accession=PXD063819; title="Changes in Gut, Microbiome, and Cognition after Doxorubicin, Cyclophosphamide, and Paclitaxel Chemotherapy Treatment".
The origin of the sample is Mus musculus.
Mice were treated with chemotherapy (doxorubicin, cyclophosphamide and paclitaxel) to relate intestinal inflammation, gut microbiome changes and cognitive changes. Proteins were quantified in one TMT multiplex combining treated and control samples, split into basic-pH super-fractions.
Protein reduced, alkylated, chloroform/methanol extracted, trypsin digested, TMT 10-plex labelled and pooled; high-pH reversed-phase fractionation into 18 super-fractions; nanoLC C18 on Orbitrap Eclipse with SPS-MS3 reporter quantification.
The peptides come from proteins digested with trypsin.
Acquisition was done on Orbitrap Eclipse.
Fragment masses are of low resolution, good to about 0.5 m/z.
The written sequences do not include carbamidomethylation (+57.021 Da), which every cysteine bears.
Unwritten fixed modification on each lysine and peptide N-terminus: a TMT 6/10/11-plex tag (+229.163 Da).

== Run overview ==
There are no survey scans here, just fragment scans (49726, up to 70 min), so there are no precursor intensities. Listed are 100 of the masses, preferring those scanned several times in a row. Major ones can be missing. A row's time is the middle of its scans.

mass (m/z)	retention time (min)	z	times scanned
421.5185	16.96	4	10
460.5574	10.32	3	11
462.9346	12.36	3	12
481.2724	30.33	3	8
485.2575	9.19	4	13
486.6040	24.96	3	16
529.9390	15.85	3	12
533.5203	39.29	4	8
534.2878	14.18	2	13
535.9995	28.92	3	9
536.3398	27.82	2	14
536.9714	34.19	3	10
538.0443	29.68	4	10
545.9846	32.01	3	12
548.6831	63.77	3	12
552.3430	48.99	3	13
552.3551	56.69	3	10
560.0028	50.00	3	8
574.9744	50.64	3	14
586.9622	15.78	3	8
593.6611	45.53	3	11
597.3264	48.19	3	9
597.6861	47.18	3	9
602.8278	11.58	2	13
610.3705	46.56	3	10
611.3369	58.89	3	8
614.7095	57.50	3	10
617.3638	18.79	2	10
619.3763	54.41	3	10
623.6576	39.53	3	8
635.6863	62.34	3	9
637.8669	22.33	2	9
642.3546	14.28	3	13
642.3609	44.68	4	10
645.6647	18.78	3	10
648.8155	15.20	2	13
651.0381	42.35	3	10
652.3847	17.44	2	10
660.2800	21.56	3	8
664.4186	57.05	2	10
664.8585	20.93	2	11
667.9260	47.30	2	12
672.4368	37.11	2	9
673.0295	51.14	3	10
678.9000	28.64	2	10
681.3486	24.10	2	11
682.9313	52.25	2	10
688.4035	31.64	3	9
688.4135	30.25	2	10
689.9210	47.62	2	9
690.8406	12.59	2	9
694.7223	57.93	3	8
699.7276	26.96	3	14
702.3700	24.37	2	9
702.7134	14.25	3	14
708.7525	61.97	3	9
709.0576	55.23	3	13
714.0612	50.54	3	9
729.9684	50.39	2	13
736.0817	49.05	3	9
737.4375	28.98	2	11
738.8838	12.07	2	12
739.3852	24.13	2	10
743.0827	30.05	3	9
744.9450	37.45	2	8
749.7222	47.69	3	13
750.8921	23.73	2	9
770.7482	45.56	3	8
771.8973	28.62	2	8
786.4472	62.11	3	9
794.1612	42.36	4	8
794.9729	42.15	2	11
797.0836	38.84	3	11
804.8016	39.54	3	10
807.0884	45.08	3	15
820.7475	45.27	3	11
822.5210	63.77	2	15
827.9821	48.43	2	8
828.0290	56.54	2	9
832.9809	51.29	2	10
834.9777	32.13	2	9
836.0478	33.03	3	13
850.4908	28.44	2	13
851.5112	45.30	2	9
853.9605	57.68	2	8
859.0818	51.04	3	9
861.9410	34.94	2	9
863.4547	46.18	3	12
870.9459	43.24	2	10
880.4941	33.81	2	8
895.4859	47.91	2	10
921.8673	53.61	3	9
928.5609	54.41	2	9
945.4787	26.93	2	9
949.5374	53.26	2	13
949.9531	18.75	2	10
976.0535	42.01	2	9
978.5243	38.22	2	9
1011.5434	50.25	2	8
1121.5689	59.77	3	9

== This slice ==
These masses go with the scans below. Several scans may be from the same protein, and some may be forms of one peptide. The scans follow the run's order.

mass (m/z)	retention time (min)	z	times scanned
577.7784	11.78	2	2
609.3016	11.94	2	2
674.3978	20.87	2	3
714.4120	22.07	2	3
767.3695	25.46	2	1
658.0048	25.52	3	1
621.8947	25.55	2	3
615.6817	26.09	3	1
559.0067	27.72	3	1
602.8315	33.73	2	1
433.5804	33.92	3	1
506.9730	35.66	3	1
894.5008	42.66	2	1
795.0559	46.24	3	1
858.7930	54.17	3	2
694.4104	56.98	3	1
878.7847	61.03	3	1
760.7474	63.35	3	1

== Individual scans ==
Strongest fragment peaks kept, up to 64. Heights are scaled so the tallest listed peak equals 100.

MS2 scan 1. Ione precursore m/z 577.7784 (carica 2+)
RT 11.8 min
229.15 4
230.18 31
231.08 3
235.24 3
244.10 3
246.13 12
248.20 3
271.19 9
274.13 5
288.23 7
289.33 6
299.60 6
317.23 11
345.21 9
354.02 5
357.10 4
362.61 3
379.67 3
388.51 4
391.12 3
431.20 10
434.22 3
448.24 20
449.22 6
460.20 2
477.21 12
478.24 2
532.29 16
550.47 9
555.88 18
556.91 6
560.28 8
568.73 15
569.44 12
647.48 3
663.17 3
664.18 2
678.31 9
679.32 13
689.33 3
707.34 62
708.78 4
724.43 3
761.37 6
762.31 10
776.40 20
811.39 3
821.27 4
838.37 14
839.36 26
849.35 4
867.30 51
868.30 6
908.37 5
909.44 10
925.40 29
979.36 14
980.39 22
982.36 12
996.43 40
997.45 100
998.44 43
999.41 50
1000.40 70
Ion assignments:
271.19	y2-17
288.23	y2
317.23	b1
431.20	y3-17
448.24	y3
477.21	b2
478.24	b2 iso1
560.28	b3-18 or y4-17
568.73	prec-18^2
678.31	y5
679.32	a4
689.33	b4-18
707.34	b4
821.27	y6-17
838.37	y6
839.36	a5
849.35	b5-18
867.30	b5
868.30	b5 iso1
980.39	b6
Likeliest peptide: SCTECIR [99%]

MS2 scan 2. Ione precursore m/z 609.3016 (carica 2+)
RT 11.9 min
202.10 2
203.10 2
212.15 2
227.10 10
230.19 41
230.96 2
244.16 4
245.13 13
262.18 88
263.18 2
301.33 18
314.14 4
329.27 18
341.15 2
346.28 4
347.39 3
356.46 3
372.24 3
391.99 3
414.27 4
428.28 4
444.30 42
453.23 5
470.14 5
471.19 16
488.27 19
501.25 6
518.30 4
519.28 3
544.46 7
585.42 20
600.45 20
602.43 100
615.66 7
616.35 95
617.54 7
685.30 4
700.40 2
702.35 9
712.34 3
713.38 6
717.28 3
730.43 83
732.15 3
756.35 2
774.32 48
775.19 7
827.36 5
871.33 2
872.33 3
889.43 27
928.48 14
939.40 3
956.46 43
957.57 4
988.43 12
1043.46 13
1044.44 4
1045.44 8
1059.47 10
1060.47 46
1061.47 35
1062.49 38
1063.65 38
Ion assignments:
244.16	y2-18
245.13	y2-17 or y4^2
262.18	y2
301.33	a1
329.27	b1
444.30	b2
471.19	y4-17
488.27	y4
501.25	b3
600.45	prec-18^2
602.43	y5
616.35	b4
617.54	b4 iso1
700.40	y6-17
702.35	a5
712.34	b5-18
713.38	b5-17
717.28	y6
730.43	b5
756.35	y7-18
774.32	y7
775.19	y7 iso1
827.36	b6
871.33	y8-18
872.33	y8-17
889.43	y8
928.48	a7
939.40	b7-17
956.46	b7
957.57	b7 iso1
1043.46	b8
1044.44	b8 iso1
Likeliest peptide: VDGDNPESR [99%]

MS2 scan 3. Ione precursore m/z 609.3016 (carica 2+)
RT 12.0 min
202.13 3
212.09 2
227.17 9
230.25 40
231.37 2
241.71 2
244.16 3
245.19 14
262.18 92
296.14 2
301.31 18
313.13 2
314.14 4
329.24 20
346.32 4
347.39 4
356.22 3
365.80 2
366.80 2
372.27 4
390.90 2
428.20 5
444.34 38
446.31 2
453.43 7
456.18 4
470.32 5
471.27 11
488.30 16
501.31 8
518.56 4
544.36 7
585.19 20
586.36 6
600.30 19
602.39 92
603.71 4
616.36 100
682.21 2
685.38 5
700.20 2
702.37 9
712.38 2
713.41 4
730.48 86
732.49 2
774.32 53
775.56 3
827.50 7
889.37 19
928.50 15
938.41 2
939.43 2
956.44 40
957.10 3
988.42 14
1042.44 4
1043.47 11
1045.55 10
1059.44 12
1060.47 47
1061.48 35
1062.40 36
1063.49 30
Same precursor as scan 2 and at about the same time. The peaks in common include scan 2's b6, b7, b8, y2, y4, y5, y7 and y8.
Ion assignments:
244.16	y2-18
262.18	y2
301.31	a1
329.24	b1
444.34	b2
470.32	y4-18
471.27	y4-17
488.30	y4
501.31	b3
600.30	prec-18^2
602.39	y5
616.36	b4
702.37	a5
712.38	b5-18
713.41	b5-17
730.48	b5
774.32	y7
827.50	b6
889.37	y8
928.50	a7
938.41	b7-18
939.43	b7-17
956.44	b7
1043.47	b8
Likeliest peptide: VDGDNPESR [99%]

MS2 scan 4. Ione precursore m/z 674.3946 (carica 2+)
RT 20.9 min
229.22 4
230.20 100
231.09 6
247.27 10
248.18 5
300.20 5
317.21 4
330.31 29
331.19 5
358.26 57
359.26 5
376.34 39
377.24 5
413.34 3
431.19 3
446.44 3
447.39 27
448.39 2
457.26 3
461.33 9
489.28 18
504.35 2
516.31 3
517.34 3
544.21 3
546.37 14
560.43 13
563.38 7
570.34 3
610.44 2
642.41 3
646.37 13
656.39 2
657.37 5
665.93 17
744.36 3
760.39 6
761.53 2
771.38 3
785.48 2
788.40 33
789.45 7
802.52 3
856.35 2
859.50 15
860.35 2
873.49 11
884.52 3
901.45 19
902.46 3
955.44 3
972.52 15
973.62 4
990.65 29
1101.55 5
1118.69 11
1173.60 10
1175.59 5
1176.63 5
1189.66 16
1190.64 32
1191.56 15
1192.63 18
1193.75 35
Ion assignments:
330.31	a1
358.26	b1
376.34	y1
377.24	y1 iso1
447.39	y2
448.39	y2 iso1
461.33	a2
489.28	b2
546.37	b3
560.43	y3
646.37	a4
656.39	b4-18
760.39	a5
771.38	b5-17
785.48	y5-17
788.40	b5
789.45	b5 iso1
802.52	y5
859.50	y6
860.35	y6 iso1
873.49	a6
884.52	b6-17
901.45	b6
902.46	b6 iso1
955.44	b7-17
972.52	b7
990.65	y7
Likeliest peptide: QMGQNLAK [99%]

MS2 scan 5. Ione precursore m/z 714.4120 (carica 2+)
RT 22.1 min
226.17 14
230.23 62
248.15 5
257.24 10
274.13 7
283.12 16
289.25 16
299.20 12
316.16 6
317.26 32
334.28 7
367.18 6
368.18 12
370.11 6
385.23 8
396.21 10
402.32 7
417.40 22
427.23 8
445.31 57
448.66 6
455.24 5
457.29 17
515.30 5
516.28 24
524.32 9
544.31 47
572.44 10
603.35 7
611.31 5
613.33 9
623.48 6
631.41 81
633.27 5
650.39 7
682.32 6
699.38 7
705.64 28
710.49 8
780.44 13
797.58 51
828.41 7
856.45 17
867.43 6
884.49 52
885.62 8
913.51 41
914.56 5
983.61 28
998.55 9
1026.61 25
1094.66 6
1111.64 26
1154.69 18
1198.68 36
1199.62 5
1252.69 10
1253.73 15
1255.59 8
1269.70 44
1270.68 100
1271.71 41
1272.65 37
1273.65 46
Ion assignments:
257.24	y2-17
274.13	y2
289.25	a1
317.26	b1
385.23	y3-17
402.32	y3
417.40	a2
427.23	b2-18
445.31	b2
515.30	y4
516.28	a3
544.31	b3
572.44	y5
603.35	a4
613.33	b4-18
631.41	b4
705.64	prec-18^2
710.49	b5-18
780.44	y7-17
797.58	y7
856.45	b6
867.43	y8-17
884.49	y8
885.62	y8 iso1
913.51	b7
914.56	b7 iso1
983.61	y9
1026.61	b8
1094.66	y10-17
1111.64	y10
1154.69	b9
1253.73	b10
Likeliest peptide: SQVSPQGLQVR [99%]

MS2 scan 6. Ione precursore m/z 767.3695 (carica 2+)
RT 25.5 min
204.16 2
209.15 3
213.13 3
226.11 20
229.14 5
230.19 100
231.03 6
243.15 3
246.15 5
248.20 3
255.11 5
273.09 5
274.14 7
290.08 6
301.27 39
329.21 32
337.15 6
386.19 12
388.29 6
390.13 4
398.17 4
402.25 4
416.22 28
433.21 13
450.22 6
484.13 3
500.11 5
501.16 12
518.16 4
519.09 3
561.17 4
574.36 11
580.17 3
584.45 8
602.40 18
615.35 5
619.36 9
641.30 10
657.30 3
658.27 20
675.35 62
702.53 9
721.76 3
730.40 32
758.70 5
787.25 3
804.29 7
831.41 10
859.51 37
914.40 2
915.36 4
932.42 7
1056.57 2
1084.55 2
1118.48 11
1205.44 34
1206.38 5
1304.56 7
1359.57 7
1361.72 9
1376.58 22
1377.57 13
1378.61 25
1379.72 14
Ion assignments:
273.09	y2-17
290.08	y2
301.27	a1
329.21	b1
388.29	a2
398.17	b2-18
416.22	b2
433.21	y3-17
450.22	y3
561.17	y4-17
574.36	a3
584.45	b3-18
602.40	b3
657.30	y5-18
658.27	y5-17
675.35	y5
702.53	a4
730.40	b4
787.25	y6-17
804.29	y6
831.41	a5
859.51	b5
914.40	y7-18
915.36	y7-17
932.42	y7
1056.57	a7
1084.55	b7
1118.48	y8
1205.44	y9
1206.38	y9 iso1
1359.57	b9
Likeliest peptide: VSWQEPQCDR [99%]

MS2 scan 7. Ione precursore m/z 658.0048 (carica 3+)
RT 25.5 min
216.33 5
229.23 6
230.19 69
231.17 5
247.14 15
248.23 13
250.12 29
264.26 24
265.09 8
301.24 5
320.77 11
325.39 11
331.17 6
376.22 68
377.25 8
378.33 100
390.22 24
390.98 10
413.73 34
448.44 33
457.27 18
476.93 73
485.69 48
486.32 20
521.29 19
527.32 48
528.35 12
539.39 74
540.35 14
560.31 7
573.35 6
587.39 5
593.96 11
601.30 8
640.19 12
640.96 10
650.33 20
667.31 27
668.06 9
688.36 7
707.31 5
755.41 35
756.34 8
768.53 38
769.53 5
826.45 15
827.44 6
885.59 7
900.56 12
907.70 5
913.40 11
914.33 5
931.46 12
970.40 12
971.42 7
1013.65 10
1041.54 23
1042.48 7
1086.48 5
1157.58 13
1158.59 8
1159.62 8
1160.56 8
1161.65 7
Ion assignments:
264.26	b2^2
320.77	b3^2
376.22	y1
377.25	y1 iso1
378.33	b4^2
390.22	b1
413.73	b5^2
448.44	b6-18^2
457.27	b6^2
476.93	b7-18^2
485.69	b7^2
527.32	b2
528.35	b2 iso1
539.39	y2
540.35	y2 iso1
593.96	b9-18^2
650.33	y3-17
667.31	y3 or y10^2
755.41	b4
756.34	b4 iso1
768.53	y4
769.53	y4 iso1
826.45	b5
827.44	b5 iso1
913.40	b6
914.33	b6 iso1
931.46	y5
970.40	b7
971.42	b7 iso1
1041.54	b8
1042.48	b8 iso1
Likeliest peptide: CHLDASGAYTQYK [99%]

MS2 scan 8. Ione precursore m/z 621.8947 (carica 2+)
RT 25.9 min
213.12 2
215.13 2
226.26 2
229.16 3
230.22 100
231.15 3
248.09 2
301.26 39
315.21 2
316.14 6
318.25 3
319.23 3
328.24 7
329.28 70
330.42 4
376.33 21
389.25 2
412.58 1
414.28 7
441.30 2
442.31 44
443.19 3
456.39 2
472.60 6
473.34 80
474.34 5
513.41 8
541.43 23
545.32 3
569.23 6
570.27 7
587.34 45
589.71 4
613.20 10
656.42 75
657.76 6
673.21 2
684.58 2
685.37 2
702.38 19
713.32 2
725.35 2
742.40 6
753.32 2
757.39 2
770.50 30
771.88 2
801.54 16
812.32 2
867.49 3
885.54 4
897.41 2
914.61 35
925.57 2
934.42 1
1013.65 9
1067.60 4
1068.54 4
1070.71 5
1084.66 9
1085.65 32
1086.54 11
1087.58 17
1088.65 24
Ion assignments:
301.26	a1
329.28	b1
376.33	y1
414.28	a2
442.31	b2
443.19	b2 iso1
473.34	y2
474.34	y2 iso1
513.41	a3
541.43	b3
587.34	y3
613.20	prec-18^2
656.42	b4
702.38	y4
770.50	b5
801.54	y5
867.49	b6
914.61	y6
Likeliest peptide: VLVDNPK [99%]

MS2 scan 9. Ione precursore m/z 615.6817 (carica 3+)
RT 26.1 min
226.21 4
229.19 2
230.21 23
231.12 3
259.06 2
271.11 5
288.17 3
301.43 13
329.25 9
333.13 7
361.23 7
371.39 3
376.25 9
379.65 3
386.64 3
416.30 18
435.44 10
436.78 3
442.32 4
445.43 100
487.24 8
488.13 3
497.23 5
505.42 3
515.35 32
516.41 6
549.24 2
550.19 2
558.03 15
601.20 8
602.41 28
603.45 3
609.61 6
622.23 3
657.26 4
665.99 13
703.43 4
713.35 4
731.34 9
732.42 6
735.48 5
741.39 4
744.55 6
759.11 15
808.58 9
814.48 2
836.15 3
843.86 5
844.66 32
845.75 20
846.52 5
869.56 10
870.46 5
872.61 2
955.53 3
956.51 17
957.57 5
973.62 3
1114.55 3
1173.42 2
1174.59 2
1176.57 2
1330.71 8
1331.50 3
Ion assignments:
329.25	b1
376.25	y1
416.30	b2
445.43	y5^2
487.24	y2-18 or a3
505.42	y2
515.35	b3
516.41	b3 iso1
602.41	y3
603.45	y3 iso1
665.99	y9^2
735.48	b11^2
759.11	y11^2
956.51	b7
957.57	b7 iso1
1330.71	y9
Likeliest peptide: VSVPQTDMRPEK [99%]

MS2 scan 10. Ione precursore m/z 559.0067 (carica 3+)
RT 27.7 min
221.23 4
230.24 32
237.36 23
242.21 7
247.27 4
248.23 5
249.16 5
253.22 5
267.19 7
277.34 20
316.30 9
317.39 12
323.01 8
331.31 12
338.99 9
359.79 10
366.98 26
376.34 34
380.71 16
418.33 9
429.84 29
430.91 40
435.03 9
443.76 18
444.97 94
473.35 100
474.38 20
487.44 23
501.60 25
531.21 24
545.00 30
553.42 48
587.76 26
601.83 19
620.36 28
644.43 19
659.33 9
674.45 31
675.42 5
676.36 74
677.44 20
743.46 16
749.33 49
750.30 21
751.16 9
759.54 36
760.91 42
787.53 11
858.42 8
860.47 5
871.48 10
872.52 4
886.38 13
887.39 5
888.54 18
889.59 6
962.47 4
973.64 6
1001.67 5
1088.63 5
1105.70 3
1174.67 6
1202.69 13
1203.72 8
Ion assignments:
237.36	y2^2
267.19	b2^2
331.31	b3^2
376.34	y1
380.71	b4^2
444.97	b5^2
473.35	y2
474.38	y2 iso1
501.60	b6^2
545.00	b7^2
553.42	prec-18^3
601.83	b8^2
644.43	b3-17
674.45	y4
675.42	y4 iso1
743.46	b4-17
787.53	y5
888.54	b5
889.59	b5 iso1
1001.67	b6
1088.63	b7
1202.69	b8
1203.72	b8 iso1
Likeliest peptide: RFQVQLSNPK [99%]

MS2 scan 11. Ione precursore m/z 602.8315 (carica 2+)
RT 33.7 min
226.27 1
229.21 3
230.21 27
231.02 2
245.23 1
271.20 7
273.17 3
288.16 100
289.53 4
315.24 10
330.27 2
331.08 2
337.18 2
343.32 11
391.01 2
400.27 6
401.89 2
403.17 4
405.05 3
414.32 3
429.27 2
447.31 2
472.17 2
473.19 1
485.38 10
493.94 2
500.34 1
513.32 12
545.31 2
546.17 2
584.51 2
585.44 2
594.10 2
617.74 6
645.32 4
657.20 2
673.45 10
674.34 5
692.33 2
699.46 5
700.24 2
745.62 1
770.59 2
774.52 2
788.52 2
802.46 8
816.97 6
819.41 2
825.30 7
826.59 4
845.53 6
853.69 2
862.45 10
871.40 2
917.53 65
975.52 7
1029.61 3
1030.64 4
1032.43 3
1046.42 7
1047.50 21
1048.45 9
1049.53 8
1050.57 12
Ion assignments:
271.20	y2-17
288.16	y2
315.24	a1
343.32	b1
400.27	b2
485.38	a3
513.32	b3
673.45	b4
692.33	y5
802.46	b5
862.45	y7
917.53	b6
1030.64	b7
Likeliest peptide: LGLCEDLR [99%]

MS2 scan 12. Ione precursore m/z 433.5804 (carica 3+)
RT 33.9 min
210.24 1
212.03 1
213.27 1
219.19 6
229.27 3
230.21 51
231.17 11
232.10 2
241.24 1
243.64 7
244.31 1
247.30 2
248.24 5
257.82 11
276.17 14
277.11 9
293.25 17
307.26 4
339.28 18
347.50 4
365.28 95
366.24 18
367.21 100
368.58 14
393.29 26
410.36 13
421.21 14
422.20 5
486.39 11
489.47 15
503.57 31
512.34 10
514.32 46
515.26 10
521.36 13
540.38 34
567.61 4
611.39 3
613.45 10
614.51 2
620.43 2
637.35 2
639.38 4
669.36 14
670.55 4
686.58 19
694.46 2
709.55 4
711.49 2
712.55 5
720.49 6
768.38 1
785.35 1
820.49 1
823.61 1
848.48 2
Ion assignments:
257.82	b4^2
276.17	y2
307.26	b5^2
393.29	y7^2
486.39	a4
503.57	b9-18^2
512.34	b9^2
514.32	b4
515.26	b4 iso1
613.45	b5
614.51	b5 iso1
669.36	y6-17
670.55	y6-17 iso1
686.58	y6
Likeliest peptide: GAVGVPDTPTR [90%]

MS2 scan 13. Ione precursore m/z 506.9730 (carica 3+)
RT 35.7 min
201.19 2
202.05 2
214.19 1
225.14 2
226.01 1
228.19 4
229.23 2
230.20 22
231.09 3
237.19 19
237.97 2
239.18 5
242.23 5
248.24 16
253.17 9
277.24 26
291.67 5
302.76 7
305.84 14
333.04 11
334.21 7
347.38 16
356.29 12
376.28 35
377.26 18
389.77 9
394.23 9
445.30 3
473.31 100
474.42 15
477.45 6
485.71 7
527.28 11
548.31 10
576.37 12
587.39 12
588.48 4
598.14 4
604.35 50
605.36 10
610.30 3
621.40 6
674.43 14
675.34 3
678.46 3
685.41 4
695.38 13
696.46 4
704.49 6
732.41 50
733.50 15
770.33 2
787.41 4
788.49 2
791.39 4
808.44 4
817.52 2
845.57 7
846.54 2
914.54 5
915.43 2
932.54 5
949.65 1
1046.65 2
Relative to scan 10, this peptide measures about 156.10 Da lighter. The peaks in common include scan 10's y1, y2, y2^2, y4 and y5. Shifted by that mass, divided by the ion's charge: that scan's b3^2 to 253.17 (b2^2 here), b5 to 732.41 (b4 here), b6 to 845.57 (b5 here), b7 to 932.54 (b6 here), b8 to 1046.65 (b7 here).
Ion assignments:
237.19	y2^2
253.17	b2^2
376.28	y1
394.23	y5^2
473.31	y2
474.42	y2 iso1
576.37	a3
587.39	y3
588.48	y3 iso1
604.35	b3
605.36	b3 iso1
674.43	y4
675.34	y4 iso1
732.41	b4
733.50	b4 iso1
787.41	y5
788.49	y5 iso1
845.57	b5
846.54	b5 iso1
914.54	b6-18
915.43	b6-18 iso1
932.54	b6
1046.65	b7
Likeliest peptide: FQVQLSNPK [99%]

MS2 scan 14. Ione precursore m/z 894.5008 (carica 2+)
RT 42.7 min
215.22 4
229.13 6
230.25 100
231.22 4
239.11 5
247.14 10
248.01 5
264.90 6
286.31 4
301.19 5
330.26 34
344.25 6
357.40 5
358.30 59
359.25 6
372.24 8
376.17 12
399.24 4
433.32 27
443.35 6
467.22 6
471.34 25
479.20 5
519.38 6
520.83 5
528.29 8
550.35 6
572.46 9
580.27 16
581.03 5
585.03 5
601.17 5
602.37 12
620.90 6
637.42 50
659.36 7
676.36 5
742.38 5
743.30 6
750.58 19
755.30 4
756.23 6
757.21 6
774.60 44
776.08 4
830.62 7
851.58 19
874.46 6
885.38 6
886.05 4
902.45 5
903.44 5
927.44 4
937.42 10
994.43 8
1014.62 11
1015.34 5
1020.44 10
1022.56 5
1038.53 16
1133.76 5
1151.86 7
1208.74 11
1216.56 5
Ion assignments:
330.26	a1
358.30	b1
376.17	y1
433.32	y2
443.35	a2
471.34	b2
572.46	b3
580.27	y3
637.42	y4
750.58	y5
774.60	b5
851.58	y6
937.42	b6
1014.62	y7
1020.44	b7-18
1038.53	b7
1133.76	b8-18
1208.74	b9
1216.56	y9
Likeliest peptide: QLTSDYTIGFGK [99%]

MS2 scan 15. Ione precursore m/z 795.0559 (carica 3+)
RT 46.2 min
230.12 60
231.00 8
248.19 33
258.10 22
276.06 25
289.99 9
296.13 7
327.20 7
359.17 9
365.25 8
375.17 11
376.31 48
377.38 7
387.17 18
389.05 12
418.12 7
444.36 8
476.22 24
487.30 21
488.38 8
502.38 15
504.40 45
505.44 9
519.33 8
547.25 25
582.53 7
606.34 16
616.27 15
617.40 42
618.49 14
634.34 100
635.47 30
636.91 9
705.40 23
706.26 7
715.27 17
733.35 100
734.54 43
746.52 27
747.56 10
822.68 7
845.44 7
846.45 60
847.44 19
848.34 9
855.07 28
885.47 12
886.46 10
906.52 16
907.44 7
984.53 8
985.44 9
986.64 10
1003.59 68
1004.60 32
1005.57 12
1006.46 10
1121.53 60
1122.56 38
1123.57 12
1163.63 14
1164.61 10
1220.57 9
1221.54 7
Ion assignments:
376.31	y1
377.38	y1 iso1
476.22	b2
487.30	y2-17
488.38	y2-17 iso1
502.38	y6^2
504.40	y2
505.44	y2 iso1
519.33	a3
547.25	b3
582.53	y7^2
606.34	a4
616.27	b4-18
617.40	y3
618.49	y3 iso1
634.34	b4
635.47	b4 iso1
705.40	a5
733.35	b5
734.54	b5 iso1
746.52	y4
747.56	y4 iso1
846.45	b6
847.44	b6 iso1
906.52	y5
907.44	y5 iso1
1003.59	y6
1121.53	b8
1122.56	b8 iso1
1163.63	y7
1164.61	y7 iso1
1220.57	b9
1221.54	b9 iso1
Likeliest peptide: MDASVICDVCPCELQK [99%]

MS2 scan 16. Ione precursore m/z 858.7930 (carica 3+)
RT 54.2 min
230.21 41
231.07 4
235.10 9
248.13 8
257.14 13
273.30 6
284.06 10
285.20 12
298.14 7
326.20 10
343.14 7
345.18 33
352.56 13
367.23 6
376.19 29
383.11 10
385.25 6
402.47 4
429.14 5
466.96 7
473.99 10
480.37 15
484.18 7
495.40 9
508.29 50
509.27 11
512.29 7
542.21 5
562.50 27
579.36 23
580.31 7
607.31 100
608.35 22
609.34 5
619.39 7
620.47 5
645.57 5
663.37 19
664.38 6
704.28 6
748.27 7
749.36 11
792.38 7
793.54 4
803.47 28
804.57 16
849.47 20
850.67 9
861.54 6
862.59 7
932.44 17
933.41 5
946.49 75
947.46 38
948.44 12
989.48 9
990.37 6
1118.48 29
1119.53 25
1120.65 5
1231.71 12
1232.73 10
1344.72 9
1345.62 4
Ion assignments:
345.18	b1
376.19	y1
473.99	y6^2
495.40	b7^2
508.29	b2
509.27	b2 iso1
562.50	y2
579.36	a3
607.31	b3
608.35	b3 iso1
663.37	y3
664.38	y3 iso1
704.28	b4
792.38	y4
803.47	b5
804.57	b5 iso1
849.47	y5
932.44	b6
933.41	b6 iso1
946.49	y6
947.46	y6 iso1
989.48	b7
990.37	b7 iso1
1118.48	b8
1119.53	b8 iso1
1231.71	b9
1232.73	b9 iso1
1344.72	b10
1345.62	b10 iso1
Likeliest peptide: DYVPVEGELLFHPGETWK [99%]

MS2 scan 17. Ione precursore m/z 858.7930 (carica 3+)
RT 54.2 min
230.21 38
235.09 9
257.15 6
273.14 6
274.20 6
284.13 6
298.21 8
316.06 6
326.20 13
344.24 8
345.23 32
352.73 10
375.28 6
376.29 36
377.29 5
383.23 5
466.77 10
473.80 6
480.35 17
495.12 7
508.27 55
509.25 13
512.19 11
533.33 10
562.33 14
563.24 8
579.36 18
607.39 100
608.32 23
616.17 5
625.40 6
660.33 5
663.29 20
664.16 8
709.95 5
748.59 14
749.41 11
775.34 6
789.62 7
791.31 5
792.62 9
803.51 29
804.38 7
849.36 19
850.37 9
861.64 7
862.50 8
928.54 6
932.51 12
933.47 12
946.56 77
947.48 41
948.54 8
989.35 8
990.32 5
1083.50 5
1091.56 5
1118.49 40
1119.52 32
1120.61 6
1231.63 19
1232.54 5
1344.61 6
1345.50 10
The same precursor as scan 16 and at about the same time. Recurring here: scan 16's b9, b10, y1, y2, y4, y5, y6 and y6^2.
Ion assignments:
345.23	b1
352.73	b4^2
376.29	y1
377.29	y1 iso1
466.77	b6^2
473.80	y6^2
480.35	a2 or y10-18^3
508.27	b2
509.25	b2 iso1
562.33	y2
579.36	a3
607.39	b3 or b9-18^2
663.29	y3 or y9-18^2
792.62	y4
803.51	b5
804.38	b5 iso1
849.36	y5
850.37	y5 iso1
928.54	y6-18
932.51	b6
946.56	y6
947.48	y6 iso1
1083.50	y7
1118.49	b8
1119.52	b8 iso1
1231.63	b9
1232.54	b9 iso1
1344.61	b10
Likeliest peptide: DYVPVEGELLFHPGETWK [99%]

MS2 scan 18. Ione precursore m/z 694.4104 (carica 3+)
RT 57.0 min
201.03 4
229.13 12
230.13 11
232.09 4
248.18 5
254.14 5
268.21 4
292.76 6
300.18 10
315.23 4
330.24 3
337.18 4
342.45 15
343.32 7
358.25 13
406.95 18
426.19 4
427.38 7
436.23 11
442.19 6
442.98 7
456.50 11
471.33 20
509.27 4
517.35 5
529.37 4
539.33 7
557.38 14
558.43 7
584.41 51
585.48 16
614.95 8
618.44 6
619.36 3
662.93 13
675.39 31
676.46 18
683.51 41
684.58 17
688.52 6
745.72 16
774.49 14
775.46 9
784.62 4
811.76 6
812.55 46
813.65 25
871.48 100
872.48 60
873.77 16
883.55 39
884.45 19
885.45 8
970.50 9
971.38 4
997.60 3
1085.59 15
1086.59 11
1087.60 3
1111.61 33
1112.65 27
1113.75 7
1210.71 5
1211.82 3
Ion assignments:
232.09	y2
330.24	a1
342.45	b4^2
358.25	b1
406.95	b5^2
427.38	y9-18^2
436.23	y9^2
471.33	b2
517.35	y5
584.41	b3
585.48	b3 iso1
618.44	y6
619.36	y6 iso1
675.39	y7
676.46	y7 iso1
683.51	b4
684.58	b4 iso1
774.49	y8
775.46	y8 iso1
812.55	b5
813.65	b5 iso1
871.48	y9
872.48	y9 iso1
883.55	b6
884.45	b6 iso1
970.50	y10
971.38	y10 iso1
1085.59	y11
1086.59	y11 iso1
1111.61	b8
1112.65	b8 iso1
1210.71	b9
1211.82	b9 iso1
Likeliest peptide: QLLVEAIDVPVGTATLGR [99%]

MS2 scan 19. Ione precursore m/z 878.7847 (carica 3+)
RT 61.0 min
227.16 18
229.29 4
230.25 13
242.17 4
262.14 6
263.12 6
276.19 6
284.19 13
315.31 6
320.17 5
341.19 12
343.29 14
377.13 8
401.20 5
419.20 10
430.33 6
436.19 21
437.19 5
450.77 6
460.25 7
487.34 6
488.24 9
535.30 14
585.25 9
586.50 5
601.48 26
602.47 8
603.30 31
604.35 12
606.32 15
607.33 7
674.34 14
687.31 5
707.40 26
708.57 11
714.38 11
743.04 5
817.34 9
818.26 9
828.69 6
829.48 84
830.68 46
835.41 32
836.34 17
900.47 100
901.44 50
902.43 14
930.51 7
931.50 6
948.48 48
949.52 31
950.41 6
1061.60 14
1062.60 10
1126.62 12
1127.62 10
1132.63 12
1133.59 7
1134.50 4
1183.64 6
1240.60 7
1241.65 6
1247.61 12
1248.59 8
Ion assignments:
276.19	y2
315.31	a1
343.29	b1
419.20	y3-17
430.33	b2
436.19	y3
437.19	y3 iso1
487.34	b3
535.30	y4
601.48	b4
602.47	b4 iso1
606.32	y5
607.33	y5 iso1
707.40	y6
708.57	y6 iso1
714.38	b5
743.04	b13-18^2
817.34	y7-18
829.48	b6
835.41	y7
836.34	y7 iso1
900.47	b7 or b16^2
930.51	y8-18
948.48	y8
949.52	y8 iso1
1061.60	y9
1062.60	y9 iso1
1126.62	b9
1127.62	b9 iso1
1132.63	y10
1133.59	y10 iso1
1183.64	b10
1240.60	b11
1241.65	b11 iso1
1247.61	y11
1248.59	y11 iso1
Likeliest peptide: ISGNLDAPEGGFDAILQTAVCTR [99%]

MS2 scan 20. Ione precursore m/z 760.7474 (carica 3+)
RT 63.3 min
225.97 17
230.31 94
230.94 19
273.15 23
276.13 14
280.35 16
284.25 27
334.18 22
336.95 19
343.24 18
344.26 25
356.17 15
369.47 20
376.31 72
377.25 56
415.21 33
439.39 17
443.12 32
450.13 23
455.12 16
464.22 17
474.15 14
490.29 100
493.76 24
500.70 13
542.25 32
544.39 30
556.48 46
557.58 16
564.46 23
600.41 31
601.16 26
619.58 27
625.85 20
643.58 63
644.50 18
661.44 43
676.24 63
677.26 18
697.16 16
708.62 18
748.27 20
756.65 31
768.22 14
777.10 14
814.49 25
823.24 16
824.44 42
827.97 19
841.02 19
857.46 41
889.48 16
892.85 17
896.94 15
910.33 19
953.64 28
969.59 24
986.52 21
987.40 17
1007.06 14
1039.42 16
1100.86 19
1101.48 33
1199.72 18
Ion assignments:
344.26	b1
376.31	y1
415.21	a2
443.12	b2
490.29	y2
493.76	b7^2
556.48	b3
557.58	b3 iso1
600.41	b9^2
643.58	b4
644.50	b4 iso1
676.24	y3
677.26	y3 iso1
756.65	b5
857.46	b6
986.52	b7
1199.72	b9
Likeliest peptide: NVISLTENVEEFWNK [99%]

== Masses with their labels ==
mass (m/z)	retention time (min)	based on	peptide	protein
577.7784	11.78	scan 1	SCTECIR	Itgb4
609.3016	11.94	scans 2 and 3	VDGDNPESR	Itgb4
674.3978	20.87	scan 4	QMGQNLAK	Itgb4
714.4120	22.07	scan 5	SQVSPQGLQVR	Itgb4
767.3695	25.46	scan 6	VSWQEPQCDR	Itgb4
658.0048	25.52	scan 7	CHLDASGAYTQYK	Itgb4
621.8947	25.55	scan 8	VLVDNPK	Itgb4
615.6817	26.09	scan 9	VSVPQTDMRPEK	Itgb4
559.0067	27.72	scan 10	RFQVQLSNPK	Itgb4
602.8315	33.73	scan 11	LGLCEDLR	Itgb4
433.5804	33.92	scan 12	GAVGVPDTPTR	Itgb4
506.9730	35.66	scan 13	FQVQLSNPK	Itgb4
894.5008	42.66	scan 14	QLTSDYTIGFGK	Itgb4
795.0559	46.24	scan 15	MDASVICDVCPCELQK	Itgb4
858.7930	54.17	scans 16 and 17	DYVPVEGELLFHPGETWK	Itgb4
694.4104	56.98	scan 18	QLLVEAIDVPVGTATLGR	Itgb4
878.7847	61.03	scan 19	ISGNLDAPEGGFDAILQTAVCTR	Itgb4
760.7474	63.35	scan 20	NVISLTENVEEFWNK	Itgb4

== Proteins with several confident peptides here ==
- Scans 1, 2, 3, 4, 5, 6, 7, 8, 9, 10, 11, 12, 13, 14, 15, 16, 17, 18, 19 and 20: 18 peptides of Integrin beta-4 (Itgb4, A2A863). These scans cover residues 38-44, 100-110, 152-159, 163-174, 179-190, 206-220, 226-248, 289-301, 448-463, 625-632, 961-978, 1040-1057, 1080-1089, 1275-1281, 1519-1529, 1542-1551 and 1688-1696 of its 1818 residues.